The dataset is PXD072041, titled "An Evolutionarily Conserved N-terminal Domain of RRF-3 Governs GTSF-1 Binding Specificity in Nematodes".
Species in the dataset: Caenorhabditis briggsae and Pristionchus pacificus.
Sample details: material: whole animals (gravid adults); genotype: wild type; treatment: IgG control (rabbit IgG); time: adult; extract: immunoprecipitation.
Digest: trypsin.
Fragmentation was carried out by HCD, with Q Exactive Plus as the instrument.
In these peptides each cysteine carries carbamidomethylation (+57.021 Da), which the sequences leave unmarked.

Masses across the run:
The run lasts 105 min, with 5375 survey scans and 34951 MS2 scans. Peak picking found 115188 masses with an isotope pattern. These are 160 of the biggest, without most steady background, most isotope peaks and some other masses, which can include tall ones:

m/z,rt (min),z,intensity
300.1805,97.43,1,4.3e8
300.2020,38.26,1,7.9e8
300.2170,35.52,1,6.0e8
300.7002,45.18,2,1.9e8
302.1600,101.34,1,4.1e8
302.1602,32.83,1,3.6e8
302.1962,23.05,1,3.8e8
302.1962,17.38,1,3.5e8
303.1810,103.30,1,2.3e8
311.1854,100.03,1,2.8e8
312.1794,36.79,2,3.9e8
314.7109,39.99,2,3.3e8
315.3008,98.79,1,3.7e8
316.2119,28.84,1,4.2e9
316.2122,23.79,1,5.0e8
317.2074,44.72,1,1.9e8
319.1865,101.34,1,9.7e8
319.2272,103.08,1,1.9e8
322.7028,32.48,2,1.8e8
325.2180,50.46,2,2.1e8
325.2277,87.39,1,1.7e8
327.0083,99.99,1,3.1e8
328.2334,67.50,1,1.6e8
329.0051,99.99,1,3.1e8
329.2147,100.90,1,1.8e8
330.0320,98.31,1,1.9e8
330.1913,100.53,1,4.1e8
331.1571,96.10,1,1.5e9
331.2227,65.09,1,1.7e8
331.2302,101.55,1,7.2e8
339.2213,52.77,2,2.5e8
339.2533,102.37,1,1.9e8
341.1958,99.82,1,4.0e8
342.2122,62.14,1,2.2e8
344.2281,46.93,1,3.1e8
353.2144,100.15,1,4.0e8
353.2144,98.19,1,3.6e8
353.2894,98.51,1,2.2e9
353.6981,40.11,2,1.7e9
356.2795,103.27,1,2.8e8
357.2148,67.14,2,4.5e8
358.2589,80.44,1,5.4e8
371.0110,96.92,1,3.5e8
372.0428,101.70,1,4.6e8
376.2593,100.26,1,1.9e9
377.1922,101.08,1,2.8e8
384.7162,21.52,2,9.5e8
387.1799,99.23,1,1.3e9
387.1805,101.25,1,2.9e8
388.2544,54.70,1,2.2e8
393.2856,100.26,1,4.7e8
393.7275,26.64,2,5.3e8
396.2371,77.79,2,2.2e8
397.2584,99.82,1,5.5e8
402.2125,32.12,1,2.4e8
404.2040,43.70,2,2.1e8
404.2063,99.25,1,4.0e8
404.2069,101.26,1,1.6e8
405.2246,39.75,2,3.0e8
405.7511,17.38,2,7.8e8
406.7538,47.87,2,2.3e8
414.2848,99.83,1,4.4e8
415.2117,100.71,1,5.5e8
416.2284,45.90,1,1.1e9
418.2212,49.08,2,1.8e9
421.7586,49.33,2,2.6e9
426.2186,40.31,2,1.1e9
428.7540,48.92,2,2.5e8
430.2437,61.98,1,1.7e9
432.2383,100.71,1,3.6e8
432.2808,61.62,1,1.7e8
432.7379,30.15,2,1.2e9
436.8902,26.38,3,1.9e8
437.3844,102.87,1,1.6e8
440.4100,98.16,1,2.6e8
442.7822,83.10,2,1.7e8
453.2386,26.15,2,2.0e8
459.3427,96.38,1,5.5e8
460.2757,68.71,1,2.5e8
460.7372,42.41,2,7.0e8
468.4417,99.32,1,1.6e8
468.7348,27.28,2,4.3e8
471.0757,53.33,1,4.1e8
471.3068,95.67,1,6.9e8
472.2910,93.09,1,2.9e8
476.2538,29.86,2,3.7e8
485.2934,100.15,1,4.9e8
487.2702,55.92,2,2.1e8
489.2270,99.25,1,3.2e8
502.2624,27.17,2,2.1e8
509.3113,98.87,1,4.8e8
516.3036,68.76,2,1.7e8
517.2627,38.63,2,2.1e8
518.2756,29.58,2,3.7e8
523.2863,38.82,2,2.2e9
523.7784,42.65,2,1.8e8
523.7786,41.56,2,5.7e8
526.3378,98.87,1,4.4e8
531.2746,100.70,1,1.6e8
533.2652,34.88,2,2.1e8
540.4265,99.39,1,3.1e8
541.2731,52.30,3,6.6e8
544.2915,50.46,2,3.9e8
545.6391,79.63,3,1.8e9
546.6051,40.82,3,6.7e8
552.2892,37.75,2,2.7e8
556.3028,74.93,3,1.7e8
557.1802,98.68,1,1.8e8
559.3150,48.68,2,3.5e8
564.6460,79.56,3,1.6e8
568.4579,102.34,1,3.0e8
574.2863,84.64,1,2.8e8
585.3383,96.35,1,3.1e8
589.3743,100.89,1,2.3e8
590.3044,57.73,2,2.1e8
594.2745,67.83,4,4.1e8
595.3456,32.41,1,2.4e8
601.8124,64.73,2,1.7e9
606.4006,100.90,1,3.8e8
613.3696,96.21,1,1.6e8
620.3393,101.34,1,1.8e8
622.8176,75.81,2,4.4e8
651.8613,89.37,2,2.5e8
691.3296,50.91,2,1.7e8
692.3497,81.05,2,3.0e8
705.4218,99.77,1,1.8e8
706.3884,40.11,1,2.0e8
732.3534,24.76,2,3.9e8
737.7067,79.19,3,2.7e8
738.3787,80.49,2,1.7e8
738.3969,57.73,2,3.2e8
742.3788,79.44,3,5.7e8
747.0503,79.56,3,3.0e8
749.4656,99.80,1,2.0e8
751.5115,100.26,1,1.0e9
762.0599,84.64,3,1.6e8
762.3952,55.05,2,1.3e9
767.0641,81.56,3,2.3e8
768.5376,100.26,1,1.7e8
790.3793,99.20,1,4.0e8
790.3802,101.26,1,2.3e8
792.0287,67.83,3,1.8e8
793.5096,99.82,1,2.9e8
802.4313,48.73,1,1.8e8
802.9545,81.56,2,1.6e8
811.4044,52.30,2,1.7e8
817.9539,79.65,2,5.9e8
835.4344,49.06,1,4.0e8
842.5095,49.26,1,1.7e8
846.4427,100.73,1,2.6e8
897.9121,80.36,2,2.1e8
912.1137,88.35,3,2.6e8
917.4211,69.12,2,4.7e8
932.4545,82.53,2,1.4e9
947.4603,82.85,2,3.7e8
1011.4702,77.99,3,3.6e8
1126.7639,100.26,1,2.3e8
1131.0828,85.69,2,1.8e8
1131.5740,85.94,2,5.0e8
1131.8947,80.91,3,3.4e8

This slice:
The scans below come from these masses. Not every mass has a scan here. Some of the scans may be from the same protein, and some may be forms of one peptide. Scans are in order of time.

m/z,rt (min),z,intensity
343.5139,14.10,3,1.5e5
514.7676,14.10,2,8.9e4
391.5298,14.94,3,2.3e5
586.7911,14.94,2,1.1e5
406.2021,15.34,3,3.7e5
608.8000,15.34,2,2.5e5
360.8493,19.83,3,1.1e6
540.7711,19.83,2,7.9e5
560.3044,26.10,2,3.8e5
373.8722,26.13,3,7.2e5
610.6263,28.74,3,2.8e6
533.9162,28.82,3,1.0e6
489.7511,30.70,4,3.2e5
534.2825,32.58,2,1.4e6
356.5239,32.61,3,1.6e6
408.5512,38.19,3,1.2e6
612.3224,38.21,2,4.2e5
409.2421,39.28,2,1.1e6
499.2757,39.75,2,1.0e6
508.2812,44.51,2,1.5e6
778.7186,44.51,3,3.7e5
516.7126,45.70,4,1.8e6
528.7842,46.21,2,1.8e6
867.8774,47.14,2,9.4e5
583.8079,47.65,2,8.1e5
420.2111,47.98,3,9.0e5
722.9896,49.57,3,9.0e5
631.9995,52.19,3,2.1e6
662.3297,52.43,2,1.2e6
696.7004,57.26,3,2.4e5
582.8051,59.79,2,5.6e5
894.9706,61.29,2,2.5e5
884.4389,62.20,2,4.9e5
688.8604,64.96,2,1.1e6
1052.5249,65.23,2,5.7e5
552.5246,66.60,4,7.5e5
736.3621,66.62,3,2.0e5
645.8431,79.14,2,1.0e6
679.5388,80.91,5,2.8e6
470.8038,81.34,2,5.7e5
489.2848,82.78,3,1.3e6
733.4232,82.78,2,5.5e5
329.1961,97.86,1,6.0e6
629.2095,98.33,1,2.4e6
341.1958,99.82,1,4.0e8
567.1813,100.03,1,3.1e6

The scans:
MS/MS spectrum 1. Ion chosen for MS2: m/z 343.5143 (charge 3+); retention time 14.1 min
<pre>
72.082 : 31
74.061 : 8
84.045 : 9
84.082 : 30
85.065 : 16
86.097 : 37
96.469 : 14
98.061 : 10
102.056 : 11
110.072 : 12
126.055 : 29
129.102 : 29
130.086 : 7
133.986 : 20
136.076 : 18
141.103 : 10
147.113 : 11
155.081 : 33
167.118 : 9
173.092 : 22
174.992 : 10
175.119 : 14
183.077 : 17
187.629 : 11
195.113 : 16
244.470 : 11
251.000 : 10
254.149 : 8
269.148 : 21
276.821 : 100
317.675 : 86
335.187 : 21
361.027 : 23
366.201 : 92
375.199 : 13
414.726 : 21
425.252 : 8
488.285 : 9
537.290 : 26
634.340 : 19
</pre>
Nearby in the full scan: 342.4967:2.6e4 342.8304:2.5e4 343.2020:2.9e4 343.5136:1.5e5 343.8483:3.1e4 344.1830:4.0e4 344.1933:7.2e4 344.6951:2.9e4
Hits:
1) EAPPPPAHGR - 99%
What each peak is: 84.045 -> imm. E-H2O, 102.056 -> a1, 110.072 -> imm. H, 173.092 -> a2, 175.119 -> y1, 183.077 -> b2-H2O, 244.470 -> y7 3+, 269.148 -> y5 2+, 276.821 -> y8 3+, 317.675 -> y6 2+, 366.201 -> y7 2+, 414.726 -> y8 2+, 537.290 -> y5, 634.340 -> y6

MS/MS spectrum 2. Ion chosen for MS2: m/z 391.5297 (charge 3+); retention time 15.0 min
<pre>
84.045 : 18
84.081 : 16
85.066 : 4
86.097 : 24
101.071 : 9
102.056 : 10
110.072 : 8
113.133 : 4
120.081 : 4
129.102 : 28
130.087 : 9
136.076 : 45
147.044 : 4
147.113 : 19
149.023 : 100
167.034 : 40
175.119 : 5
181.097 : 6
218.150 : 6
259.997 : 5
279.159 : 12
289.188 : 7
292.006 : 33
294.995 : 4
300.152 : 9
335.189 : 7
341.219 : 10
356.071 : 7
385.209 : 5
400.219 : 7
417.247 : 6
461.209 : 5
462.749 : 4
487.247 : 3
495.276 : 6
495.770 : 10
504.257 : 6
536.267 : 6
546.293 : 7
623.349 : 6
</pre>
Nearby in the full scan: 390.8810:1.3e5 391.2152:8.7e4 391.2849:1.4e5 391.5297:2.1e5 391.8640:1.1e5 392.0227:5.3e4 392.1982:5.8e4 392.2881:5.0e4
Hits:
1) TM[+15.9949]HQLEQAAK - 99%
What each peak is: 84.045 -> imm. E-H2O, 84.081 -> imm. K-NH3, 86.097 -> imm. L/I, 101.071 -> imm. Q, 102.056 -> imm. E, 110.072 -> imm. H, 129.102 -> y1-H2O, 130.087 -> y1-NH3, 147.113 -> y1, 218.150 -> y2, 289.188 -> y3, 400.219 -> y4-NH3, 417.247 -> y4, 462.749 -> y8 2+, 536.267 -> y9 2+, 546.293 -> y5

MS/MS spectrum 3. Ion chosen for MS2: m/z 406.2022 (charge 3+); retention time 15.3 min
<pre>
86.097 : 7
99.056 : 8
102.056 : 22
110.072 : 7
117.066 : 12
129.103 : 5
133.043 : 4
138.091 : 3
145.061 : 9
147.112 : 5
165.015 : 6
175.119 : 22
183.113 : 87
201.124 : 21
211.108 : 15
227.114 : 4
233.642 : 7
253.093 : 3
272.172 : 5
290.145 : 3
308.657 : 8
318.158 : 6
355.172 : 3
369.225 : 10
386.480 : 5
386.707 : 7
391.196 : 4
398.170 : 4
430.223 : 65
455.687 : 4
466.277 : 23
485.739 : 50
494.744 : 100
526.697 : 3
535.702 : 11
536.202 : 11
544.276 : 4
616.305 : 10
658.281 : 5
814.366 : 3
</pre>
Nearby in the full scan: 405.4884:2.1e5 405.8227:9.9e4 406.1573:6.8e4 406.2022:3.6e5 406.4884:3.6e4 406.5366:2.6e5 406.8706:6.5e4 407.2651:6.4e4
Hits:
1) EVESRPGATDR - 99%
What each peak is: 102.056 -> a1, 175.119 -> y1, 201.124 -> a2, 211.108 -> b2-H2O, 290.145 -> y2, 308.657 -> y6 2+, 386.707 -> y7 2+, 391.196 -> y3, 430.223 -> y8 2+, 485.739 -> y9-H2O 2+, 494.744 -> y9 2+, 544.276 -> y10 2+, 616.305 -> y6

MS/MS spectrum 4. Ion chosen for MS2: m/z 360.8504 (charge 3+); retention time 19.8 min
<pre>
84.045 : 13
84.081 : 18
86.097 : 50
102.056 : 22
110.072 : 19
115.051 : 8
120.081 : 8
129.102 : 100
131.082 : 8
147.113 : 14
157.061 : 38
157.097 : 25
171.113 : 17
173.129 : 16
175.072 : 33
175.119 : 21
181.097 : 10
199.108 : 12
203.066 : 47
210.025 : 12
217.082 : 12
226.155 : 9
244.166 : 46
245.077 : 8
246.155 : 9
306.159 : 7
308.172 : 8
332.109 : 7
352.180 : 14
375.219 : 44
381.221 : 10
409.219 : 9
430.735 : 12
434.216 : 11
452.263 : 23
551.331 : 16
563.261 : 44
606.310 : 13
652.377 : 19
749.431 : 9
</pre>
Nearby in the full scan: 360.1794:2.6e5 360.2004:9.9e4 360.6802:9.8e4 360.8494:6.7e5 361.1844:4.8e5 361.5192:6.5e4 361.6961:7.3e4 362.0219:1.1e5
Hits:
1) SDEPTVAHPK - 99%
What each peak is: 84.045 -> imm. E-H2O, 84.081 -> imm. K-NH3, 102.056 -> imm. E, 110.072 -> imm. H, 129.102 -> y1-H2O, 147.113 -> y1, 175.072 -> a2, 203.066 -> b2, 226.155 -> y2-H2O, 244.166 -> y2, 306.159 -> int AHP, 308.172 -> int VAH, 332.109 -> b3, 375.219 -> y7 2+, 381.221 -> y3, 409.219 -> int TVAH, 430.735 -> y8-H2O 2+, 452.263 -> y4, 551.331 -> y5, 652.377 -> y6, 749.431 -> y7

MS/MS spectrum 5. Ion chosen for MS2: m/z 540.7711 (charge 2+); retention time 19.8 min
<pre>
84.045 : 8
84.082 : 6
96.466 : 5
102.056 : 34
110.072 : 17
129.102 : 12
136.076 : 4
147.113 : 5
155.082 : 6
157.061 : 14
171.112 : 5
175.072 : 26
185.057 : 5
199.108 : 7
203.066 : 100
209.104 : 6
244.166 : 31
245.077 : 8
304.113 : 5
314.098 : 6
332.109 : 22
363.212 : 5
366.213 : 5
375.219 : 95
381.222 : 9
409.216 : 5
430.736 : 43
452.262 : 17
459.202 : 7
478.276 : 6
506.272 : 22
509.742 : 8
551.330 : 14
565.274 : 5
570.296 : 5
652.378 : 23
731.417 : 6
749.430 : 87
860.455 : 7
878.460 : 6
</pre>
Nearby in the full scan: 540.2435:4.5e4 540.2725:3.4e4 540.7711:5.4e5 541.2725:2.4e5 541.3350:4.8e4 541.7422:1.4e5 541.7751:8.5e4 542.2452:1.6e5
The same neutral mass as scan 4, at another charge and at about the same time. Shared peaks include scan 4's y1, y2, y3, y4, y5, y6, y7 and y7 2+.
Hits:
1) SDEPTVAHPK - 99%
What each peak is: 84.045 -> imm. E-H2O, 84.082 -> imm. K-NH3, 102.056 -> imm. E, 110.072 -> imm. H, 129.102 -> y1-H2O, 147.113 -> y1, 171.112 -> int VA, 175.072 -> a2, 185.057 -> b2-H2O, 199.108 -> int PT, 203.066 -> b2, 209.104 -> int AH, 244.166 -> y2, 245.077 -> int DE, 304.113 -> a3, 314.098 -> b3-H2O, 332.109 -> b3, 363.212 -> y3-H2O, 366.213 -> y7-H2O 2+, 375.219 -> y7 2+, 381.222 -> y3, 430.736 -> y8-H2O 2+, 452.262 -> y4, 506.272 -> int PTVAH, 551.330 -> y5, 652.378 -> y6, 731.417 -> y7-H2O, 749.430 -> y7, 860.455 -> y8-H2O

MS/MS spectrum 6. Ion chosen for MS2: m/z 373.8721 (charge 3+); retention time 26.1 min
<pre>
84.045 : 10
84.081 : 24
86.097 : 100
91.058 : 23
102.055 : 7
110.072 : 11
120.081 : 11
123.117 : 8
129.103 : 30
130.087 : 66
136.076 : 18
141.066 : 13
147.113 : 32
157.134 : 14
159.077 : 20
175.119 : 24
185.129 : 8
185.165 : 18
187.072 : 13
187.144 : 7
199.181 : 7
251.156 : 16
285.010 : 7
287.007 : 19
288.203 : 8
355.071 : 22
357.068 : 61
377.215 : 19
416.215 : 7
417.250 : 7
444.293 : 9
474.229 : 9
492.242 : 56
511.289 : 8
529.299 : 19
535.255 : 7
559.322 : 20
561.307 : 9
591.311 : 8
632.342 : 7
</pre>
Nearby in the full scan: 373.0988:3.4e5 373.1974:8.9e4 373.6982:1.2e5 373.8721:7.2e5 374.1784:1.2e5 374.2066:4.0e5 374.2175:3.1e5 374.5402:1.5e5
Hits:
1) GKETLVDTTR - 95%
What each peak is: 84.045 -> imm. E-H2O, 84.081 -> imm. K-NH3, 86.097 -> imm. L/I, 102.055 -> imm. E, 175.119 -> y1, 377.215 -> y3, 416.215 -> b4, 474.229 -> y4-H2O, 492.242 -> y4, 511.289 -> b5-H2O, 529.299 -> b5, 591.311 -> y5

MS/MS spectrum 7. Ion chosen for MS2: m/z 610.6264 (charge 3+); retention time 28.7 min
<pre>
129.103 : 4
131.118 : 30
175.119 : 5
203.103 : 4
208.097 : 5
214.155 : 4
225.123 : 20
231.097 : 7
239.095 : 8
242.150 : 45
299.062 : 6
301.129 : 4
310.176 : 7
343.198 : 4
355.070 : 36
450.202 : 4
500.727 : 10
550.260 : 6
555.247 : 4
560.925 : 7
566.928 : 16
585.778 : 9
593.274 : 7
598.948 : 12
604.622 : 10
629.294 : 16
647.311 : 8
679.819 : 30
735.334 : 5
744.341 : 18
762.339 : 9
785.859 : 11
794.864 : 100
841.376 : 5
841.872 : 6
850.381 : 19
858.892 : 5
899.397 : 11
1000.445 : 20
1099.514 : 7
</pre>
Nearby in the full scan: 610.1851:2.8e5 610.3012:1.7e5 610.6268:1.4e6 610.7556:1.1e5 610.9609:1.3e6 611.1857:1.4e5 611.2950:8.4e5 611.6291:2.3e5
Hits:
1) LQTETSAVTHDQQSER - 99%
What each peak is: 175.119 -> y1, 203.103 -> int TE-CO, 214.155 -> a2, 225.123 -> b2-NH3, 231.097 -> int TE, 242.150 -> b2, 343.198 -> b3, 450.202 -> y7 2+, 500.727 -> y8 2+, 550.260 -> y9 2+, 585.778 -> y10 2+, 604.622 -> p-H2O 3+, 629.294 -> y11 2+, 647.311 -> y5, 679.819 -> y12 2+, 735.334 -> y13-H2O 2+, 744.341 -> y13 2+, 762.339 -> y6, 785.859 -> y14-H2O 2+, 794.864 -> y14 2+, 850.381 -> y15-NH3 2+, 858.892 -> y15 2+, 899.397 -> y7, 1000.445 -> y8, 1099.514 -> y9

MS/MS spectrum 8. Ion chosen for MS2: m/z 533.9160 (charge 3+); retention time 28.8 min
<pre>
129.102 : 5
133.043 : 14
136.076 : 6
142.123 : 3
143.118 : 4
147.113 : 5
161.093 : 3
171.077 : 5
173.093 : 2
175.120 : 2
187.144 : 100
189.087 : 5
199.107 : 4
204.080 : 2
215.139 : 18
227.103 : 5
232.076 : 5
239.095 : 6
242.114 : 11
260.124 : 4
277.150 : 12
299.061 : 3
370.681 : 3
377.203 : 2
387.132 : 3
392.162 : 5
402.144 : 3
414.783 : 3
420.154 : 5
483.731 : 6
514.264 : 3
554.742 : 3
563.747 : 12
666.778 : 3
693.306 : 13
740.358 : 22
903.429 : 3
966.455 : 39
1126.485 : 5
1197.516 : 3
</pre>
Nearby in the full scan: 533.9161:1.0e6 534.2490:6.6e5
Hits:
1) TISTACPEPEHTEK - 99%
What each peak is: 129.102 -> y1-H2O, 133.043 -> imm. C(cam), 147.113 -> y1, 161.093 -> int ST-CO, 171.077 -> int ST-H2O, 173.093 -> int TA, 187.144 -> a2, 189.087 -> int ST, 199.107 -> int PE-CO, 204.080 -> int AC-CO, 215.139 -> b2, 227.103 -> int PE, 232.076 -> int AC, 242.114 -> int STA-H2O, 260.124 -> int STA, 370.681 -> y6 2+, 377.203 -> y3, 387.132 -> int CPE, 420.154 -> int STAC, 483.731 -> y8 2+, 514.264 -> y4, 554.742 -> y9-H2O 2+, 563.747 -> y9 2+, 693.306 -> y12 2+, 740.358 -> y6, 966.455 -> y8, 1126.485 -> y9, 1197.516 -> y10

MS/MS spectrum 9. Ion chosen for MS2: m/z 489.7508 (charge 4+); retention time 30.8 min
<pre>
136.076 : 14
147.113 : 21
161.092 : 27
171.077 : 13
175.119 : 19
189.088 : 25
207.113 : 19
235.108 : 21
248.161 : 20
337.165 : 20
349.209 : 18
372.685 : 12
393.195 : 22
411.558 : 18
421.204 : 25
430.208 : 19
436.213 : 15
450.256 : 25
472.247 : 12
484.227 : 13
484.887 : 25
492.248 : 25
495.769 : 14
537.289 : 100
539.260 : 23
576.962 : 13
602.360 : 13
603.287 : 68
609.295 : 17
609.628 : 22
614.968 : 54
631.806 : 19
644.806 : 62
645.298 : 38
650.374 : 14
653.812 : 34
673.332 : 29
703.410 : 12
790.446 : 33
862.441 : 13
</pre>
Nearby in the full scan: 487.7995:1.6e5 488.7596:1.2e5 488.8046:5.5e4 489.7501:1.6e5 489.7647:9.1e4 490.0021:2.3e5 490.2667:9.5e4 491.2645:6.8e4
Hits:
1) LDRPDQSHQQTLSTTTK - 99%
What each peak is: 147.113 -> y1, 161.092 -> int ST-CO, 171.077 -> int ST-H2O, 189.088 -> int ST, 248.161 -> y2, 349.209 -> y3, 436.213 -> b11 3+, 450.256 -> y4, 492.248 -> y13 3+, 537.289 -> y5, 539.260 -> b9 2+, 603.287 -> b10 2+, 614.968 -> y16 3+, 644.806 -> b11-H2O 2+, 645.298 -> b11-NH3 2+, 650.374 -> y6, 653.812 -> b11 2+

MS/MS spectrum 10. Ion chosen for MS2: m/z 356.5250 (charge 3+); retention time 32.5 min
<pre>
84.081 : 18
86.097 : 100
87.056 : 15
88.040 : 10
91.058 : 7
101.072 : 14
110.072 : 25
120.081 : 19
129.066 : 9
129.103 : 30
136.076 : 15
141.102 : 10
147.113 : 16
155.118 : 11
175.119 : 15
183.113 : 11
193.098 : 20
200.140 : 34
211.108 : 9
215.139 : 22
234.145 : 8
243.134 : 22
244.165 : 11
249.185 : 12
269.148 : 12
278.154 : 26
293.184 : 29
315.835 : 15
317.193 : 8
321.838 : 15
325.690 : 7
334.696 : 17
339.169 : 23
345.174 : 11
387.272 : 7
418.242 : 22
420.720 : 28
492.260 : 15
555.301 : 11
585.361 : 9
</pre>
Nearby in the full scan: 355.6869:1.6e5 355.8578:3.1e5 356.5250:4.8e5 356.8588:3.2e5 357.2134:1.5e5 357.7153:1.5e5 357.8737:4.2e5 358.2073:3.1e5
Hits:
1) NLGDIHTAAR - 99%
What each peak is: 86.097 -> imm. L/I, 87.056 -> a1, 88.040 -> imm. D, 110.072 -> imm. H, 175.119 -> y1, 200.140 -> a2, 211.108 -> b2-NH3, 269.148 -> y5-H2O 2+, 278.154 -> y5 2+, 317.193 -> y3, 325.690 -> y6-H2O 2+, 334.696 -> y6 2+, 418.242 -> y4, 420.720 -> y8 2+, 555.301 -> y5

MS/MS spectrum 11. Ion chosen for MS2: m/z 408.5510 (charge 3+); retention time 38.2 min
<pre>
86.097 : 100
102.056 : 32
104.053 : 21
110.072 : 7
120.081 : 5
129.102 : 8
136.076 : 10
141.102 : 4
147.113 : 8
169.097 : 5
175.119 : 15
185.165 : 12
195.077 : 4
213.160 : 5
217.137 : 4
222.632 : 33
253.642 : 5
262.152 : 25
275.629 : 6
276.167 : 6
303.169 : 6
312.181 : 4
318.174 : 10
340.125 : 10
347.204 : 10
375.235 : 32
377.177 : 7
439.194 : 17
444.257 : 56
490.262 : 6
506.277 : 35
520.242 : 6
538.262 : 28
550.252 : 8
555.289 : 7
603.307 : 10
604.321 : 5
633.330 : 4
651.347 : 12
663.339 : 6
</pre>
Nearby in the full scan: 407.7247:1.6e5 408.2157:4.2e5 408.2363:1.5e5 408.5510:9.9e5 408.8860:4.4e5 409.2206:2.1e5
Hits:
1) DSHVVIEPATR - 99%
What each peak is: 86.097 -> imm. L/I, 102.056 -> imm. E, 110.072 -> imm. H, 141.102 -> int PA-CO, 169.097 -> int PA, 175.119 -> y1, 185.165 -> int VI-CO, 213.160 -> int VI, 222.632 -> y4 2+, 276.167 -> y2, 340.125 -> b3, 347.204 -> y3, 439.194 -> b4, 444.257 -> y4, 538.262 -> b5, 555.289 -> y5-H2O, 633.330 -> b6-H2O, 651.347 -> b6

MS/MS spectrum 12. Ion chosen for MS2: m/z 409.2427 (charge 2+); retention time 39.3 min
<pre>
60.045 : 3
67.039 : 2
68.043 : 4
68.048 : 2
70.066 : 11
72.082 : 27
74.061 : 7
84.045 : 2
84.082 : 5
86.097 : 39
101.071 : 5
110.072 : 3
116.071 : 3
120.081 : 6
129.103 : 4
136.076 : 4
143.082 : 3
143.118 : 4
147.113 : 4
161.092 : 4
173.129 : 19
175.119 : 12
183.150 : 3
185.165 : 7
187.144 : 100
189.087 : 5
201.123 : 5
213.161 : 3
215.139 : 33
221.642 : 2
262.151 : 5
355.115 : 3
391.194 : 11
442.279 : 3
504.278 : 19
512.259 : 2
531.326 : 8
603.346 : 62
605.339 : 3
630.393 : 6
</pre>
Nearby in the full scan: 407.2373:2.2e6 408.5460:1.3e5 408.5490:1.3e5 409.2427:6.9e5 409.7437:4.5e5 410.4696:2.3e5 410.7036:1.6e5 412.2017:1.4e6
Hits:
1) TIVISER - 60%
What each peak is: 60.045 -> imm. S, 72.082 -> imm. V, 74.061 -> a1, 84.045 -> imm. E-H2O, 86.097 -> imm. L/I, 173.129 -> int IS-CO, 175.119 -> y1, 185.165 -> int IV-CO, 187.144 -> a2, 201.123 -> int IS, 213.161 -> int IV, 215.139 -> b2, 391.194 -> y3, 504.278 -> y4, 603.346 -> y5

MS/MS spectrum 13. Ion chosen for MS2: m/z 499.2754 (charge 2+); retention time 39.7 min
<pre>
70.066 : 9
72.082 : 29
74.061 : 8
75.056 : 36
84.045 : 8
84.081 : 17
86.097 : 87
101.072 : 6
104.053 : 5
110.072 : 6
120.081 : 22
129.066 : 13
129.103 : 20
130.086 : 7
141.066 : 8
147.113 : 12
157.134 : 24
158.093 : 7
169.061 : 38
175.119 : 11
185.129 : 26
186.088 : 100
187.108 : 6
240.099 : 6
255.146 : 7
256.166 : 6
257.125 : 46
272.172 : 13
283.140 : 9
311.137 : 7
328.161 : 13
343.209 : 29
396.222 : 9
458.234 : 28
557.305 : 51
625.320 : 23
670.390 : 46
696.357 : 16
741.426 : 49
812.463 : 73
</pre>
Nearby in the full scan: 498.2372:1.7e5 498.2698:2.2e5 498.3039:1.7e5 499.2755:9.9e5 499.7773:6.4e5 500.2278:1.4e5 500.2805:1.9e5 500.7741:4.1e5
Hits:
1) GQAALVDAPR - 99%
What each peak is: 70.066 -> imm. P, 72.082 -> imm. V, 84.045 -> imm. Q-NH3, 86.097 -> imm. L/I, 101.072 -> imm. Q, 157.134 -> int AL-CO, 158.093 -> a2, 169.061 -> b2-NH3, 175.119 -> y1, 185.129 -> int AL, 186.088 -> b2, 240.099 -> b3-NH3, 255.146 -> y2-NH3, 256.166 -> int AAL, 257.125 -> b3, 272.172 -> y2, 311.137 -> b4-NH3, 328.161 -> b4, 343.209 -> y3, 458.234 -> y4, 557.305 -> y5, 670.390 -> y6, 741.426 -> y7, 812.463 -> y8

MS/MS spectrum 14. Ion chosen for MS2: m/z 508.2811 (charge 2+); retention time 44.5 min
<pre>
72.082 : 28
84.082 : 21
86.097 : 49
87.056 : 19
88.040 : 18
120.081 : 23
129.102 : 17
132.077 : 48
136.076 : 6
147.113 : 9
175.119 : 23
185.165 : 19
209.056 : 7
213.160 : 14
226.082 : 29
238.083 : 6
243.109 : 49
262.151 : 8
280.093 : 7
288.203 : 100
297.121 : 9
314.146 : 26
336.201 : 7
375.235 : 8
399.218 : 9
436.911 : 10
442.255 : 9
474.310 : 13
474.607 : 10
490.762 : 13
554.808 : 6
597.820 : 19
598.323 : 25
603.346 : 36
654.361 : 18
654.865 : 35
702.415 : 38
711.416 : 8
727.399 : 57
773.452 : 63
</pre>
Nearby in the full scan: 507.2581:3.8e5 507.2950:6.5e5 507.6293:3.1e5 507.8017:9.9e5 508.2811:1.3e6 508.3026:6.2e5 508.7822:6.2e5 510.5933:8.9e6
Hits:
1) NQAVEVLSR - 99%
What each peak is: 72.082 -> imm. V, 86.097 -> imm. L/I, 87.056 -> a1, 175.119 -> y1, 185.165 -> int VL-CO, 213.160 -> int VL, 226.082 -> b2-NH3, 243.109 -> b2, 262.151 -> y2, 297.121 -> b3-NH3, 314.146 -> b3, 375.235 -> y3, 442.255 -> y8-H2O 2+, 603.346 -> y5, 702.415 -> y6, 773.452 -> y7

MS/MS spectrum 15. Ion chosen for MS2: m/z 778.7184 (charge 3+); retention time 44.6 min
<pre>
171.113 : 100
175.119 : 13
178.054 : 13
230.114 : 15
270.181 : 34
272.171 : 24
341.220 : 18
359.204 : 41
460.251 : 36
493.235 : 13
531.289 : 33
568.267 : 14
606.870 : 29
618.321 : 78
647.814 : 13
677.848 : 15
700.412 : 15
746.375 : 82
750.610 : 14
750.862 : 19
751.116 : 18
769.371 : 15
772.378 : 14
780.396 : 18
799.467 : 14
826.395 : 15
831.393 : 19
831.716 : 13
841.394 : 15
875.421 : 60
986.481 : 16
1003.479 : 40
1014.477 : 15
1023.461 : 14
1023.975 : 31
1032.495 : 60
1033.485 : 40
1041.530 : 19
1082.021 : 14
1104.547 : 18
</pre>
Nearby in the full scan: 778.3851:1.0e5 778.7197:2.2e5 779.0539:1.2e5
Hits:
1) AVVPTTHATYSTTQEQSATSPR with an M+1 precursor - 99%
What each peak is: 171.113 -> b2, 175.119 -> y1, 230.114 -> int TQ, 270.181 -> b3, 272.171 -> y2, 359.204 -> y3, 460.251 -> y4, 493.235 -> y9-H2O 2+, 531.289 -> y5, 618.321 -> y6, 746.375 -> y7, 772.378 -> p-H2O 3+, 875.421 -> y8, 1003.479 -> y9, 1023.975 -> y19-NH3 2+, 1032.495 -> y19 2+, 1041.530 -> b10, 1082.021 -> y20 2+

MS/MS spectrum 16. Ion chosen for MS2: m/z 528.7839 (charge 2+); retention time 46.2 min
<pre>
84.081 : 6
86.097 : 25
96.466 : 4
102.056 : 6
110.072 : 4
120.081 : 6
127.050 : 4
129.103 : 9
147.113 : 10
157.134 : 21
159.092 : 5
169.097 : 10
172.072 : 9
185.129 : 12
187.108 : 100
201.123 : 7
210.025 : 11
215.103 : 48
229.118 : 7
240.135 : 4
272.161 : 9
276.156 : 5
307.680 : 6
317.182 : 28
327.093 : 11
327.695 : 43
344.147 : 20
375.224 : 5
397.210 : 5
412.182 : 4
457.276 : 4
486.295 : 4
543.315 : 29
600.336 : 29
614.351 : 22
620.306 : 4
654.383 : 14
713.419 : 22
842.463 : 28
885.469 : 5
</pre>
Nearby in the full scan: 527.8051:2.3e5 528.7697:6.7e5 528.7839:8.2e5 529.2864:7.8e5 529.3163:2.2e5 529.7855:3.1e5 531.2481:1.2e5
Hits:
1) DVEVAPAVEK - 99%
What each peak is: 84.081 -> imm. K-NH3, 102.056 -> imm. E, 129.103 -> y1-H2O, 147.113 -> y1, 169.097 -> int AP, 187.108 -> a2, 201.123 -> int VE-CO, 215.103 -> b2, 229.118 -> int VE, 240.135 -> int APA, 272.161 -> y5 2+, 276.156 -> y2, 307.680 -> y6 2+, 344.147 -> b3, 375.224 -> y3, 397.210 -> int EVAP, 543.315 -> y5, 614.351 -> y6, 713.419 -> y7, 842.463 -> y8

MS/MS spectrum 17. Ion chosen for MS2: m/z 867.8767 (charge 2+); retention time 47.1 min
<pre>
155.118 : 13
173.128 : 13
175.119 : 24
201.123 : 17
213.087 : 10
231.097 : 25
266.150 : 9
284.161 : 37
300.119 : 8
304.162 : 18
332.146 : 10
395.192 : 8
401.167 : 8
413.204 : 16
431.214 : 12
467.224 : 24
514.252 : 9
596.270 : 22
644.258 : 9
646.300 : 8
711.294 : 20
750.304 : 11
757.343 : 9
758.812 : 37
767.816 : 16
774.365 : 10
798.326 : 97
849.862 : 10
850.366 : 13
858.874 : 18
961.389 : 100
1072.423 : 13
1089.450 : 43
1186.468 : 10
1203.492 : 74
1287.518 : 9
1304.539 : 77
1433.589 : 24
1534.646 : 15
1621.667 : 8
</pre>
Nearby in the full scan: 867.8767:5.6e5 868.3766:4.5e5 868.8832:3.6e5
Hits:
1) LSTETNQYSDEYER - 99%
What each peak is: 173.128 -> a2, 175.119 -> y1, 201.123 -> b2, 213.087 -> int TE-H2O, 231.097 -> int TE, 284.161 -> b3-H2O, 304.162 -> y2, 332.146 -> int TET, 413.204 -> b4-H2O, 431.214 -> b4, 467.224 -> y3, 514.252 -> b5-H2O, 596.270 -> y4, 644.258 -> y10-NH3 2+, 646.300 -> b6, 711.294 -> y5, 757.343 -> b7-NH3, 758.812 -> y12-H2O 2+, 767.816 -> y12 2+, 774.365 -> b7, 798.326 -> y6, 858.874 -> p-H2O 2+, 961.389 -> y7, 1072.423 -> y8-NH3, 1089.450 -> y8, 1186.468 -> y9-NH3, 1203.492 -> y9, 1287.518 -> y10-NH3, 1304.539 -> y10, 1433.589 -> y11, 1534.646 -> y12, 1621.667 -> y13

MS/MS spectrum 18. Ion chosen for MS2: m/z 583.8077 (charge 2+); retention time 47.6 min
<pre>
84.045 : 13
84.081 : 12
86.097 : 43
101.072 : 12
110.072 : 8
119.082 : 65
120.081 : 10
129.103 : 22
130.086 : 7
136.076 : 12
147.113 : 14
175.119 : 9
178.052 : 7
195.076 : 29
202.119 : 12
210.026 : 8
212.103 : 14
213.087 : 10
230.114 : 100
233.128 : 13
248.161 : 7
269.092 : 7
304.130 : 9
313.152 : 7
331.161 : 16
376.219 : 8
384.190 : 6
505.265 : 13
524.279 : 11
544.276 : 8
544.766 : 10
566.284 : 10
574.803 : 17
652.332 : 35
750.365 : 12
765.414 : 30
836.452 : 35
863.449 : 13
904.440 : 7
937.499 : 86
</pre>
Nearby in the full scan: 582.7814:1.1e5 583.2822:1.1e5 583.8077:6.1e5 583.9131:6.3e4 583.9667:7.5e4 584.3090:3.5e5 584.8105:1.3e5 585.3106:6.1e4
Hits:
1) TQTALFEQTK - 99%
What each peak is: 84.045 -> imm. E-H2O, 84.081 -> imm. K-NH3, 86.097 -> imm. L/I, 101.072 -> imm. Q, 120.081 -> imm. F, 129.103 -> y1-H2O, 130.086 -> y1-NH3, 147.113 -> y1, 202.119 -> a2, 212.103 -> b2-H2O, 213.087 -> b2-NH3, 230.114 -> b2, 248.161 -> y2, 313.152 -> b3-H2O, 331.161 -> b3, 376.219 -> y3, 384.190 -> b4-H2O, 505.265 -> y4, 524.279 -> y9-H2O 2+, 574.803 -> p-H2O 2+, 652.332 -> y5, 765.414 -> y6, 836.452 -> y7, 937.499 -> y8

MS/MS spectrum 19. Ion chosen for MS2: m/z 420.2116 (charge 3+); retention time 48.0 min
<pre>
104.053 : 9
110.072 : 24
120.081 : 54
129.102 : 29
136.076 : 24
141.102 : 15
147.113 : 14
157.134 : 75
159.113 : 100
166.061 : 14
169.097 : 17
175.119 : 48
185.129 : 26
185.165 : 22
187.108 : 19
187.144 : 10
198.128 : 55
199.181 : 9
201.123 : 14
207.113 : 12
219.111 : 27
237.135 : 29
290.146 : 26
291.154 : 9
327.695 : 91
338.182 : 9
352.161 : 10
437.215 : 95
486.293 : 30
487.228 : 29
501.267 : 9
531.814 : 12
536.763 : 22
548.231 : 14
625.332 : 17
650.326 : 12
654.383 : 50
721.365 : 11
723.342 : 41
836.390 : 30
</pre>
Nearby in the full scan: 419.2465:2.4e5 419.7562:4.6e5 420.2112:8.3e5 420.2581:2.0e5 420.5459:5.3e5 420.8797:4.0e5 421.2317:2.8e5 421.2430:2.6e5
Hits:
1) SVVHDAGGVFDR - 99%
What each peak is: 110.072 -> imm. H, 120.081 -> imm. F, 159.113 -> a2, 169.097 -> b2-H2O, 175.119 -> y1, 187.108 -> b2, 219.111 -> y3 2+, 237.135 -> int VH, 290.146 -> y2, 352.161 -> int VHD, 437.215 -> y3, 487.228 -> y9 2+, 536.763 -> y10 2+, 650.326 -> y6, 721.365 -> y7, 723.342 -> b8, 836.390 -> y8

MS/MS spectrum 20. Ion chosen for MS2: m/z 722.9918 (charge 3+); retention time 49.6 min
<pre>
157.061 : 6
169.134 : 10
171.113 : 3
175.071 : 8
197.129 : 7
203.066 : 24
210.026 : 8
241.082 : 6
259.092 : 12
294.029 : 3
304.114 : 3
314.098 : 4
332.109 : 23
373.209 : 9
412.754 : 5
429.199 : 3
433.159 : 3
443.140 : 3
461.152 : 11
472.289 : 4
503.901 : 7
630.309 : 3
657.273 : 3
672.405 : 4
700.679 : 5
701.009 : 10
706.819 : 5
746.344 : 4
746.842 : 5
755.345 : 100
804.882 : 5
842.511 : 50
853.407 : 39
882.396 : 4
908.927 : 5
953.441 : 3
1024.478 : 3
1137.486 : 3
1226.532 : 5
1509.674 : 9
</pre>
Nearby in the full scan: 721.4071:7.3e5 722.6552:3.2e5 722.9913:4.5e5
Hits:
1) SDEEPVPSVSDAAHDEQPEK with an M+1 precursor - 99%
What each peak is: 169.134 -> int PV-CO, 175.071 -> a2, 197.129 -> int PV, 203.066 -> b2, 241.082 -> int EE-H2O, 259.092 -> int EE, 304.114 -> a3, 314.098 -> b3-H2O, 332.109 -> b3, 373.209 -> y3, 433.159 -> a4, 443.140 -> b4-H2O, 461.152 -> b4, 630.309 -> y5, 657.273 -> b6, 706.819 -> y13 2+, 746.344 -> y14-H2O 2+, 746.842 -> y14-H2O 2+ isotope, 755.345 -> y14 2+, 804.882 -> y15 2+, 853.407 -> y16 2+, 882.396 -> y7, 908.927 -> y17-H2O 2+, 953.441 -> y8, 1024.478 -> y9, 1226.532 -> y11, 1509.674 -> y14

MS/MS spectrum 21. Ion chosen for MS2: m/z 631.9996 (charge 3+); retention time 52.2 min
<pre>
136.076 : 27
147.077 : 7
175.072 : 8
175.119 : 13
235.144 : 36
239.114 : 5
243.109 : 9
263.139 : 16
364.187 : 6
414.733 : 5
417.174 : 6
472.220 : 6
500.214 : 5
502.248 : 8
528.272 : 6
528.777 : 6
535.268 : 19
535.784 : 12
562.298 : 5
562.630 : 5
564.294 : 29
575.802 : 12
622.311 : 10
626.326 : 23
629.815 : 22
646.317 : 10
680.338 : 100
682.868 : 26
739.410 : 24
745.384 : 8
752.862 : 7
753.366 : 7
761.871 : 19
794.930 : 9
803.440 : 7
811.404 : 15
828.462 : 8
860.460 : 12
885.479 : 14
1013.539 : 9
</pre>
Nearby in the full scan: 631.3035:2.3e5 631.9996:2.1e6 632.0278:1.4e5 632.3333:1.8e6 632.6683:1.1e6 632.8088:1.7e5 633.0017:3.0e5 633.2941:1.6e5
Hits:
1) SSNQLITHQGPSQELVR - 99%
What each peak is: 147.077 -> a2, 175.072 -> b2, 175.119 -> y1, 414.733 -> y7 2+, 417.174 -> b4, 575.802 -> y10 2+, 626.326 -> y11 2+, 682.868 -> y12 2+, 739.410 -> y13 2+, 794.930 -> y14-NH3 2+, 803.440 -> y14 2+, 828.462 -> y7, 860.460 -> y15 2+, 885.479 -> y8, 1013.539 -> y9

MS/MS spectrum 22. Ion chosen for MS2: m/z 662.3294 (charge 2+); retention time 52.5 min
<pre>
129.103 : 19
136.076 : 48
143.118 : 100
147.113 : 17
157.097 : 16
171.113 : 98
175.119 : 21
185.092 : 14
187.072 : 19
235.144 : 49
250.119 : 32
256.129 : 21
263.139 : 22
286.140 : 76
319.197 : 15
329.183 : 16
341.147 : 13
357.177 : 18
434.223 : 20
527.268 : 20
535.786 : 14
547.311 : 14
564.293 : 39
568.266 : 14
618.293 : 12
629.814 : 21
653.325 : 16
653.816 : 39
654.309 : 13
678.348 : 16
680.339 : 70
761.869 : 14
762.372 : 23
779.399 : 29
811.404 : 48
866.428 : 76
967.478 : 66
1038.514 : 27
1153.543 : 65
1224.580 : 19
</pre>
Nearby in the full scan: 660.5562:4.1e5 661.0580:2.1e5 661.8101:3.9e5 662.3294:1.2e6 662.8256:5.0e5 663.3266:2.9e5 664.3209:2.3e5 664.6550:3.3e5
Hits:
1) VADATSTMIDATK - 99%
What each peak is: 129.103 -> y1-H2O, 143.118 -> a2, 147.113 -> y1, 171.113 -> b2, 187.072 -> int AD, 286.140 -> b3, 319.197 -> y3, 329.183 -> a4, 357.177 -> b4, 434.223 -> y4, 547.311 -> y5, 568.266 -> y11-H2O 2+, 653.325 -> p-H2O 2+, 653.816 -> p-NH3 2+, 678.348 -> y6, 762.372 -> y7-NH3, 779.399 -> y7, 866.428 -> y8, 967.478 -> y9, 1038.514 -> y10, 1153.543 -> y11, 1224.580 -> y12

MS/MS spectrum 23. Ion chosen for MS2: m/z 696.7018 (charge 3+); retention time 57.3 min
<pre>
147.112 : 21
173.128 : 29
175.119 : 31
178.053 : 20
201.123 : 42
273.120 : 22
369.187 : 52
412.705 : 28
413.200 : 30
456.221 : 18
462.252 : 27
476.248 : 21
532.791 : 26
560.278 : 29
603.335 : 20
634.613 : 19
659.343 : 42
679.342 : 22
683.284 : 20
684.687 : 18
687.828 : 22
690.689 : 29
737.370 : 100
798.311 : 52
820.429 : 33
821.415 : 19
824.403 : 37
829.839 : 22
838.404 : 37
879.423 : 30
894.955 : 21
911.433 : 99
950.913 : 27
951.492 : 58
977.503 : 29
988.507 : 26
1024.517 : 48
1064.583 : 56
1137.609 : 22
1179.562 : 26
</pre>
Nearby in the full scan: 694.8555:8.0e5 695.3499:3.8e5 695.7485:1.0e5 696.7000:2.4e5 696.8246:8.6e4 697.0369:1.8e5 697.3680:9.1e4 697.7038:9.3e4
Hits:
1) LSVESHNAILLSSPEHAQR - 99%
What each peak is: 173.128 -> a2, 175.119 -> y1, 201.123 -> b2, 369.187 -> y6 2+, 412.705 -> y7 2+, 456.221 -> y8 2+, 476.248 -> b9 2+, 532.791 -> b10 2+, 737.370 -> y6, 824.403 -> y7, 838.404 -> b8, 894.955 -> y16 2+, 911.433 -> y8, 951.492 -> b9, 1024.517 -> y9, 1064.583 -> b10, 1137.609 -> y10

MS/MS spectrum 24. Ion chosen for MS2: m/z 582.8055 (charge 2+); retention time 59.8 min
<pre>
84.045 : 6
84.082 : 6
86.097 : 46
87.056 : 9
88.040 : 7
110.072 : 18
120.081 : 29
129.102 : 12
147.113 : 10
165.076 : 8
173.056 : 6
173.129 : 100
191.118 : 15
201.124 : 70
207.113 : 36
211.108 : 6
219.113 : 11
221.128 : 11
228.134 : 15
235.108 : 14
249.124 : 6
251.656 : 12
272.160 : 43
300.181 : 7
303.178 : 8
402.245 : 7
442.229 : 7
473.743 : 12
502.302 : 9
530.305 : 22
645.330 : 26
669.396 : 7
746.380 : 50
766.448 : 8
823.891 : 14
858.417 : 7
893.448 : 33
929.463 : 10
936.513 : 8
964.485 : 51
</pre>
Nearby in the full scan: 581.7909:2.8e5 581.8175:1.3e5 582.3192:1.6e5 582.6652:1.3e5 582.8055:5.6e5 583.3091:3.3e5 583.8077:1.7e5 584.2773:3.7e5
Hits:
1) SIAFTDGAVAGR - 99%
What each peak is: 86.097 -> imm. L/I, 88.040 -> imm. D, 120.081 -> imm. F, 173.056 -> int DG, 173.129 -> a2, 191.118 -> int AF-CO, 201.124 -> b2, 219.113 -> int AF, 221.128 -> int FT-CO, 228.134 -> int GAV, 249.124 -> int FT, 272.160 -> b3, 303.178 -> y3, 402.245 -> y4, 473.743 -> y10-H2O 2+, 530.305 -> y6, 645.330 -> y7, 746.380 -> y8, 893.448 -> y9, 964.485 -> y10

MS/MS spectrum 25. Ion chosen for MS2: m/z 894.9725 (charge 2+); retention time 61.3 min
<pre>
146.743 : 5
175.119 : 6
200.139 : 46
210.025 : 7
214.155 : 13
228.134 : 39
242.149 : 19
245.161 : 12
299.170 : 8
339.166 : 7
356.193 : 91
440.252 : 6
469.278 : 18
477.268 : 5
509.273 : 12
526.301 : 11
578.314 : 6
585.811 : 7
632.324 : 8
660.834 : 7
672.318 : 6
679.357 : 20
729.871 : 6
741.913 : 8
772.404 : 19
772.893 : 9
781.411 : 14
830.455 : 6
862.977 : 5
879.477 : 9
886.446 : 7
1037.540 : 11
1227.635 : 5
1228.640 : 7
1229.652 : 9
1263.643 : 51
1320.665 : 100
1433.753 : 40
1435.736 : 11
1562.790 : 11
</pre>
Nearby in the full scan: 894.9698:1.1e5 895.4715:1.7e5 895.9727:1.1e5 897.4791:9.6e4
Hits:
1) NIQIGPEGTTVTTTTQK - 99%
What each peak is: 200.139 -> a2, 214.155 -> int IQ-CO, 228.134 -> b2, 242.149 -> int IQ, 299.170 -> int QIG, 339.166 -> b3-NH3, 356.193 -> b3, 469.278 -> b4, 477.268 -> y4, 509.273 -> b5-NH3, 526.301 -> b5, 578.314 -> y5, 632.324 -> y12 2+, 660.834 -> y13 2+, 679.357 -> y6, 772.404 -> y15-H2O 2+, 772.893 -> y15-NH3 2+, 781.411 -> y15 2+, 879.477 -> y8, 886.446 -> p-NH3 2+, 1037.540 -> y10, 1263.643 -> y12, 1320.665 -> y13, 1433.753 -> y14

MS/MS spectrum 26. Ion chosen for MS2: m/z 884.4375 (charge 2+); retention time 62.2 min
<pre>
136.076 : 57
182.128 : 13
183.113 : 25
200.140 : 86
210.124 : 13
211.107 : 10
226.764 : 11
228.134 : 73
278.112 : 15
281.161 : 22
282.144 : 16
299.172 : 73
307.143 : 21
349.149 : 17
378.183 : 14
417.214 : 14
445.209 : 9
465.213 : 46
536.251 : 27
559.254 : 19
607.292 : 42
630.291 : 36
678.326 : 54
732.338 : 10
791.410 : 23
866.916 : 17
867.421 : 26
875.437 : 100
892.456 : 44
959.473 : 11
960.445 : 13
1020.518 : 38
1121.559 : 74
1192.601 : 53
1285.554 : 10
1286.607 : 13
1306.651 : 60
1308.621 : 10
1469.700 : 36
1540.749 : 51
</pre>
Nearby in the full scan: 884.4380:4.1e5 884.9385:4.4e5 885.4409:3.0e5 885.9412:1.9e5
Hits:
1) QVAYNATQTIAAASACK - 99%
What each peak is: 136.076 -> imm. Y, 200.140 -> a2, 210.124 -> b2-H2O, 211.107 -> b2-NH3, 228.134 -> b2, 278.112 -> int YN, 281.161 -> b3-H2O, 282.144 -> b3-NH3, 299.172 -> b3, 307.143 -> y2, 349.149 -> int AYN, 378.183 -> y3, 445.209 -> b4-NH3, 465.213 -> y4, 536.251 -> y5, 559.254 -> b5-NH3, 607.292 -> y6, 630.291 -> b6-NH3, 678.326 -> y7, 791.410 -> y8, 875.437 -> p-H2O 2+, 892.456 -> y9, 960.445 -> b9-NH3, 1020.518 -> y10, 1121.559 -> y11, 1192.601 -> y12, 1306.651 -> y13, 1469.700 -> y14, 1540.749 -> y15

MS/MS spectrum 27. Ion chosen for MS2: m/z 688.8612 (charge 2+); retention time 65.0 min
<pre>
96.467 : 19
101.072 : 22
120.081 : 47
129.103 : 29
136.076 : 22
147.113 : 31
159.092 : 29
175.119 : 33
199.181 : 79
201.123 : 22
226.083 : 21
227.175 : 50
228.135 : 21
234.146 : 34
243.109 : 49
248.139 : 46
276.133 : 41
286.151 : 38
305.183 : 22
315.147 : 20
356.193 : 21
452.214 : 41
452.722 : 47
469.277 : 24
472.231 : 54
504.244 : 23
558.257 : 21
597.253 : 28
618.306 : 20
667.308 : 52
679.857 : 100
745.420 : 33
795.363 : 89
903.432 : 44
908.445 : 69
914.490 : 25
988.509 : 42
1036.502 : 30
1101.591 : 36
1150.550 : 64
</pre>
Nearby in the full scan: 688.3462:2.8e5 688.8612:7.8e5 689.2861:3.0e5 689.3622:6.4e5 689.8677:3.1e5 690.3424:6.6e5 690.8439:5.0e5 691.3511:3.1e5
Hits:
1) QFINEAQQLASK - 99%
What each peak is: 101.072 -> a1, 120.081 -> imm. F, 129.103 -> y1-H2O, 147.113 -> y1, 234.146 -> y2, 248.139 -> a2, 276.133 -> b2, 305.183 -> y3, 504.244 -> int FINE, 679.857 -> p-H2O 2+, 745.420 -> y7, 988.509 -> y9, 1101.591 -> y10

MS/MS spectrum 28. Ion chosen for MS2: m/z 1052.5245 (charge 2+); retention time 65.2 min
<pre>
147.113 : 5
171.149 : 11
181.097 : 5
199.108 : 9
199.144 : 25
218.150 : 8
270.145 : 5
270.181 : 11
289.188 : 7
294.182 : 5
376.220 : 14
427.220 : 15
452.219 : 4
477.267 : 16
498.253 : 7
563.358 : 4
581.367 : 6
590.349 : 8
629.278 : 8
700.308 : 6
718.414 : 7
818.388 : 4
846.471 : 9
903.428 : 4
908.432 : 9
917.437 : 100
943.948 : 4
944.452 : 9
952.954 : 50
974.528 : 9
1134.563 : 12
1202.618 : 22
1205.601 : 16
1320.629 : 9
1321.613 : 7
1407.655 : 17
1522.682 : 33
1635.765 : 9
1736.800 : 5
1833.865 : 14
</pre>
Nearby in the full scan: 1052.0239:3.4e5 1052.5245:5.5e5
Hits:
1) VVAPTIDSDACQQQLTSAAK with an M+1 precursor - 99%
What each peak is: 147.113 -> y1, 171.149 -> a2, 181.097 -> int PT-H2O, 199.108 -> int PT, 199.144 -> b2, 218.150 -> y2, 270.145 -> int APT, 270.181 -> b3, 289.188 -> y3, 376.220 -> y4, 427.220 -> int PTID, 477.267 -> y5, 563.358 -> b6-H2O, 581.367 -> b6, 590.349 -> y6, 629.278 -> int PTIDSD, 718.414 -> y7, 818.388 -> y15 2+, 846.471 -> y8, 908.432 -> y17-H2O 2+, 917.437 -> y17 2+, 943.948 -> y18-H2O 2+, 944.452 -> y18-H2O 2+ isotope, 952.954 -> y18 2+, 974.528 -> y9, 1134.563 -> y10, 1205.601 -> y11, 1320.629 -> y12, 1407.655 -> y13, 1522.682 -> y14, 1635.765 -> y15, 1736.800 -> y16, 1833.865 -> y17

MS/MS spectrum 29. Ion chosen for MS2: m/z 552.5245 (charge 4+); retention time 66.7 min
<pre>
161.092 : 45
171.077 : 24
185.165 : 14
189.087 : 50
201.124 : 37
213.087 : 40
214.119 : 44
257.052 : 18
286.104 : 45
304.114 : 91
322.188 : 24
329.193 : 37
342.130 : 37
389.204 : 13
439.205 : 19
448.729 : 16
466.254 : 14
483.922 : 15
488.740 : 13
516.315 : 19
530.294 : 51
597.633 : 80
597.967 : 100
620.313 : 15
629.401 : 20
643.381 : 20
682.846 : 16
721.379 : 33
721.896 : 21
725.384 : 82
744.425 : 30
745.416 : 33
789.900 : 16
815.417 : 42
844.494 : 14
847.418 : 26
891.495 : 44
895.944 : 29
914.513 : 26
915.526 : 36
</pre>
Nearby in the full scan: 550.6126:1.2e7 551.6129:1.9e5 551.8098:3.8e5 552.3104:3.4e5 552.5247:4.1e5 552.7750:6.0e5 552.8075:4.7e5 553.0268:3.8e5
Hits:
1) TSDLPDEPLTSHVSVYHPGR - 99%
What each peak is: 161.092 -> a2, 171.077 -> b2-H2O, 189.087 -> b2, 213.087 -> int PD, 286.104 -> b3-H2O, 304.114 -> b3, 329.193 -> y3, 342.130 -> int PDE, 466.254 -> y4, 483.922 -> y13 3+, 597.633 -> y16 3+, 597.967 -> y16 3+ isotope, 620.313 -> y11 2+, 725.384 -> y13 2+, 815.417 -> y7, 847.418 -> y15 2+, 895.944 -> y16 2+

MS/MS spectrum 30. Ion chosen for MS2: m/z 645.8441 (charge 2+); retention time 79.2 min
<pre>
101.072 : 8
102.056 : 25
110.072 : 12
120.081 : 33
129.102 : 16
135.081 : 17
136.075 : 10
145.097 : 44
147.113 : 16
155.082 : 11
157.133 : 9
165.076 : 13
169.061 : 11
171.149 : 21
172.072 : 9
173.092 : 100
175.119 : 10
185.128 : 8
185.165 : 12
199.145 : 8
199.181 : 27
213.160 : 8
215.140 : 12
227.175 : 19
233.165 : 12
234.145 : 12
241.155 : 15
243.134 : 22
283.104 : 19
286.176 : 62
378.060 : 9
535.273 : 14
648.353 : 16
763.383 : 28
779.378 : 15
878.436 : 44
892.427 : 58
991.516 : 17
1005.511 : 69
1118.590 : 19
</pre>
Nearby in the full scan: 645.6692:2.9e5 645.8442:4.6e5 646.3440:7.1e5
Hits:
1) TAILEDLSDVSK - 99%
What each peak is: 102.056 -> imm. E, 129.102 -> y1-H2O, 145.097 -> a2, 147.113 -> y1, 155.082 -> b2-H2O, 157.133 -> int AI-CO, 173.092 -> b2, 185.128 -> int AI, 199.181 -> int IL-CO, 215.140 -> int LE-CO, 227.175 -> int IL, 234.145 -> y2, 243.134 -> int LE, 286.176 -> b3, 535.273 -> y5, 648.353 -> y6, 763.383 -> y7, 892.427 -> y8, 1005.511 -> y9, 1118.590 -> y10

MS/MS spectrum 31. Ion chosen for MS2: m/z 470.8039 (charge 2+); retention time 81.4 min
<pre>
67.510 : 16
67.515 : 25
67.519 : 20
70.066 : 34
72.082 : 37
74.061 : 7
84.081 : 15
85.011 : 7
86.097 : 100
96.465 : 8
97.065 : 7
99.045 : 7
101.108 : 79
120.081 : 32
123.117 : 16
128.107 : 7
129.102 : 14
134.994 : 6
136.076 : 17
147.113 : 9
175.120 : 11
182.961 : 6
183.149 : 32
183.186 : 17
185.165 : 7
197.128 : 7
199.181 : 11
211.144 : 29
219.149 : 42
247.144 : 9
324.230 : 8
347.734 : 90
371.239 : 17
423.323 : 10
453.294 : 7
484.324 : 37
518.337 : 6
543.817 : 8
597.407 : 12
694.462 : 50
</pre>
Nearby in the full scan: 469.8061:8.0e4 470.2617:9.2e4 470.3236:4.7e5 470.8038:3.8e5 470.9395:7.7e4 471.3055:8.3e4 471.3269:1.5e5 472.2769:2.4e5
Hits:
1) FVPILPVR - 85%
What each peak is: 70.066 -> imm. P, 72.082 -> imm. V, 86.097 -> imm. L/I, 120.081 -> imm. F, 175.120 -> y1, 183.149 -> int PI-CO, 197.128 -> int VP, 211.144 -> int PI, 219.149 -> a2, 247.144 -> b2, 324.230 -> int PIL, 347.734 -> y6 2+, 371.239 -> y3, 484.324 -> y4, 597.407 -> y5, 694.462 -> y6

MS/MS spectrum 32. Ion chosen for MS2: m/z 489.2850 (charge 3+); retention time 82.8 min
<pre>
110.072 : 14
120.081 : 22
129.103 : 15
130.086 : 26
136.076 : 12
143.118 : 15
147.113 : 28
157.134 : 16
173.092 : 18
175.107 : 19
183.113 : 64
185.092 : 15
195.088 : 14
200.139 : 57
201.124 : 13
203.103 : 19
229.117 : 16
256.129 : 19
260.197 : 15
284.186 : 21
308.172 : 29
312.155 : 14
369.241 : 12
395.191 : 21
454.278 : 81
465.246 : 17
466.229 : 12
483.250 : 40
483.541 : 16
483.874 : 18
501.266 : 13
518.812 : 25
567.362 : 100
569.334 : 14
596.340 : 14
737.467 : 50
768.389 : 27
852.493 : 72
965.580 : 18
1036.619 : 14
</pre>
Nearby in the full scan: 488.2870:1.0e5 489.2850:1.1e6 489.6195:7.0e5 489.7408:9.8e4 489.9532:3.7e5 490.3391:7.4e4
Hits:
1) QVTTALDGLLGHIK - 99%
What each peak is: 110.072 -> imm. H, 129.103 -> y1-H2O, 130.086 -> y1-NH3, 147.113 -> y1, 173.092 -> int TA, 175.107 -> int TT-CO, 183.113 -> int VT-H2O, 185.092 -> int TT-H2O, 195.088 -> int GH, 200.139 -> a2, 201.124 -> int VT, 203.103 -> int TT, 229.117 -> int LD, 260.197 -> y2, 284.186 -> y5 2+, 308.172 -> int LGH, 312.155 -> b3-NH3, 369.241 -> y7 2+, 454.278 -> y4, 501.266 -> b5, 518.812 -> y10 2+, 567.362 -> y5, 569.334 -> y11 2+, 596.340 -> b6-H2O, 737.467 -> y7, 768.389 -> b8-H2O, 852.493 -> y8, 965.580 -> y9, 1036.619 -> y10

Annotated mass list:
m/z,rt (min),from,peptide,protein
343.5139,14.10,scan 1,EAPPPPAHGR,FERM domain containing protein (A0A2A6BVE8)
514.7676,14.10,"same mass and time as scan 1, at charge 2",EAPPPPAHGR,FERM domain containing protein (A0A2A6BVE8)
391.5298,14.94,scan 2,TM[+15.9949]HQLEQAAK,FERM domain containing protein (A0A2A6BVE8)
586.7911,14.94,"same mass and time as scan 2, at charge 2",TM[+15.9949]HQLEQAAK,FERM domain containing protein (A0A2A6BVE8)
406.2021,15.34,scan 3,EVESRPGATDR,FERM domain containing protein (A0A2A6BVE8)
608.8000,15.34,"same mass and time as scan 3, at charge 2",EVESRPGATDR,FERM domain containing protein (A0A2A6BVE8)
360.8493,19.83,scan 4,SDEPTVAHPK,Uncharacterized protein (A0A2A6BKR6)
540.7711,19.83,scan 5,SDEPTVAHPK,Uncharacterized protein (A0A2A6BKR6)
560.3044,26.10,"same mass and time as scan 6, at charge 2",GKETLVDTTR,FERM domain containing protein (A0A2A6BVE8)
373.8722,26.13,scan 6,GKETLVDTTR,FERM domain containing protein (A0A2A6BVE8)
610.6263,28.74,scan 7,LQTETSAVTHDQQSER,FERM domain containing protein (A0A2A6BVE8)
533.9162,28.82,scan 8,TISTACPEPEHTEK,FERM domain containing protein (A0A2A6BVE8)
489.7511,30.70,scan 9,LDRPDQSHQQTLSTTTK,FERM domain containing protein (A0A2A6BVE8)
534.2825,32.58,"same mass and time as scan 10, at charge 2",NLGDIHTAAR,FERM domain containing protein (A0A2A6BVE8)
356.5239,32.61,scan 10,NLGDIHTAAR,FERM domain containing protein (A0A2A6BVE8)
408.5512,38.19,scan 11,DSHVVIEPATR,FERM domain containing protein (A0A2A6BVE8)
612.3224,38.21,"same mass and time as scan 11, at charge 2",DSHVVIEPATR,FERM domain containing protein (A0A2A6BVE8)
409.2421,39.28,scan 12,TIVISER (uncertain),"FERM domain containing protein (A0A2A6BVE8), if the peptide is right"
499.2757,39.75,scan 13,GQAALVDAPR,FERM domain containing protein (A0A2A6BVE8)
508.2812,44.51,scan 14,NQAVEVLSR,FERM domain containing protein (A0A2A6BVE8)
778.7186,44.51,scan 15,AVVPTTHATYSTTQEQSATSPR with an M+1 precursor,Uncharacterized protein (A0A2A6BKR6)
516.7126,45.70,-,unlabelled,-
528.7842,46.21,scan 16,DVEVAPAVEK,Uncharacterized protein (A0A2A6BKR6)
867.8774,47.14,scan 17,LSTETNQYSDEYER,FERM domain containing protein (A0A2A6BVE8)
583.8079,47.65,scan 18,TQTALFEQTK,FERM domain containing protein (A0A2A6BVE8)
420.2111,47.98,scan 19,SVVHDAGGVFDR,FERM domain containing protein (A0A2A6BVE8)
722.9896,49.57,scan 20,SDEEPVPSVSDAAHDEQPEK with an M+1 precursor,Uncharacterized protein (A0A2A6BKR6)
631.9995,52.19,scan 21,SSNQLITHQGPSQELVR,FERM domain containing protein (A0A2A6BVE8)
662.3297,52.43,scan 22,VADATSTMIDATK,FERM domain containing protein (A0A2A6BVE8)
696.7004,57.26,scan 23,LSVESHNAILLSSPEHAQR,FERM domain containing protein (A0A2A6BVE8)
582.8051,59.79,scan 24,SIAFTDGAVAGR,FERM domain containing protein (A0A2A6BVE8)
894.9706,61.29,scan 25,NIQIGPEGTTVTTTTQK,FERM domain containing protein (A0A2A6BVE8)
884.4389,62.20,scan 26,QVAYNATQTIAAASACK,FERM domain containing protein (A0A2A6BVE8)
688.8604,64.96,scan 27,QFINEAQQLASK,FERM domain containing protein (A0A2A6BVE8)
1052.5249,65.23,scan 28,VVAPTIDSDACQQQLTSAAK with an M+1 precursor,FERM domain containing protein (A0A2A6BVE8)
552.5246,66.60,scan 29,TSDLPDEPLTSHVSVYHPGR,Uncharacterized protein (A0A2A6BKR6)
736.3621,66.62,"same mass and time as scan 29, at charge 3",TSDLPDEPLTSHVSVYHPGR,Uncharacterized protein (A0A2A6BKR6)
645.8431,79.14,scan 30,TAILEDLSDVSK,FERM domain containing protein (A0A2A6BVE8)
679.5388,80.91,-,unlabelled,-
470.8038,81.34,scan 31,FVPILPVR,Uncharacterized protein (A0A2A6BKR6)
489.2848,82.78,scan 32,QVTTALDGLLGHIK,FERM domain containing protein (A0A2A6BVE8)
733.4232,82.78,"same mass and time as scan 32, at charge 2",QVTTALDGLLGHIK,FERM domain containing protein (A0A2A6BVE8)
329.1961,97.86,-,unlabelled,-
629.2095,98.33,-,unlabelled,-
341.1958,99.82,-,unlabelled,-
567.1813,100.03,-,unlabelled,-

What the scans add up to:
- Scans 1, 2, 3, 6, 7, 8, 9, 10, 11, 13, 14, 17, 18, 19, 21, 22, 23, 24, 25, 26, 27, 28, 30 and 32: 24 peptides of FERM domain containing protein (WBGene00099205, A0A2A6BVE8, Pristionchus pacificus). These scans cover residues 724-737, 758-777, 806-829, 834-847, 851-867, 904-927, 938-990, 1070-1086, 1217-1227, 1385-1396, 1517-1525, 1534-1550, 1674-1683, 1706-1717, 1741-1752, 1974-1983, 2050-2061, 2112-2130 and 2502-2511 of its 2776 residues. Scan 12 may belong here too.
- Scans 4, 5, 15, 16, 20, 29 and 31: 6 peptides of Uncharacterized protein (WBGene00100597, A0A2A6BKR6, Pristionchus pacificus). These scans cover residues 414-433, 501-520, 543-562, 11233-11240 and 11537-11558 of its 11726 residues.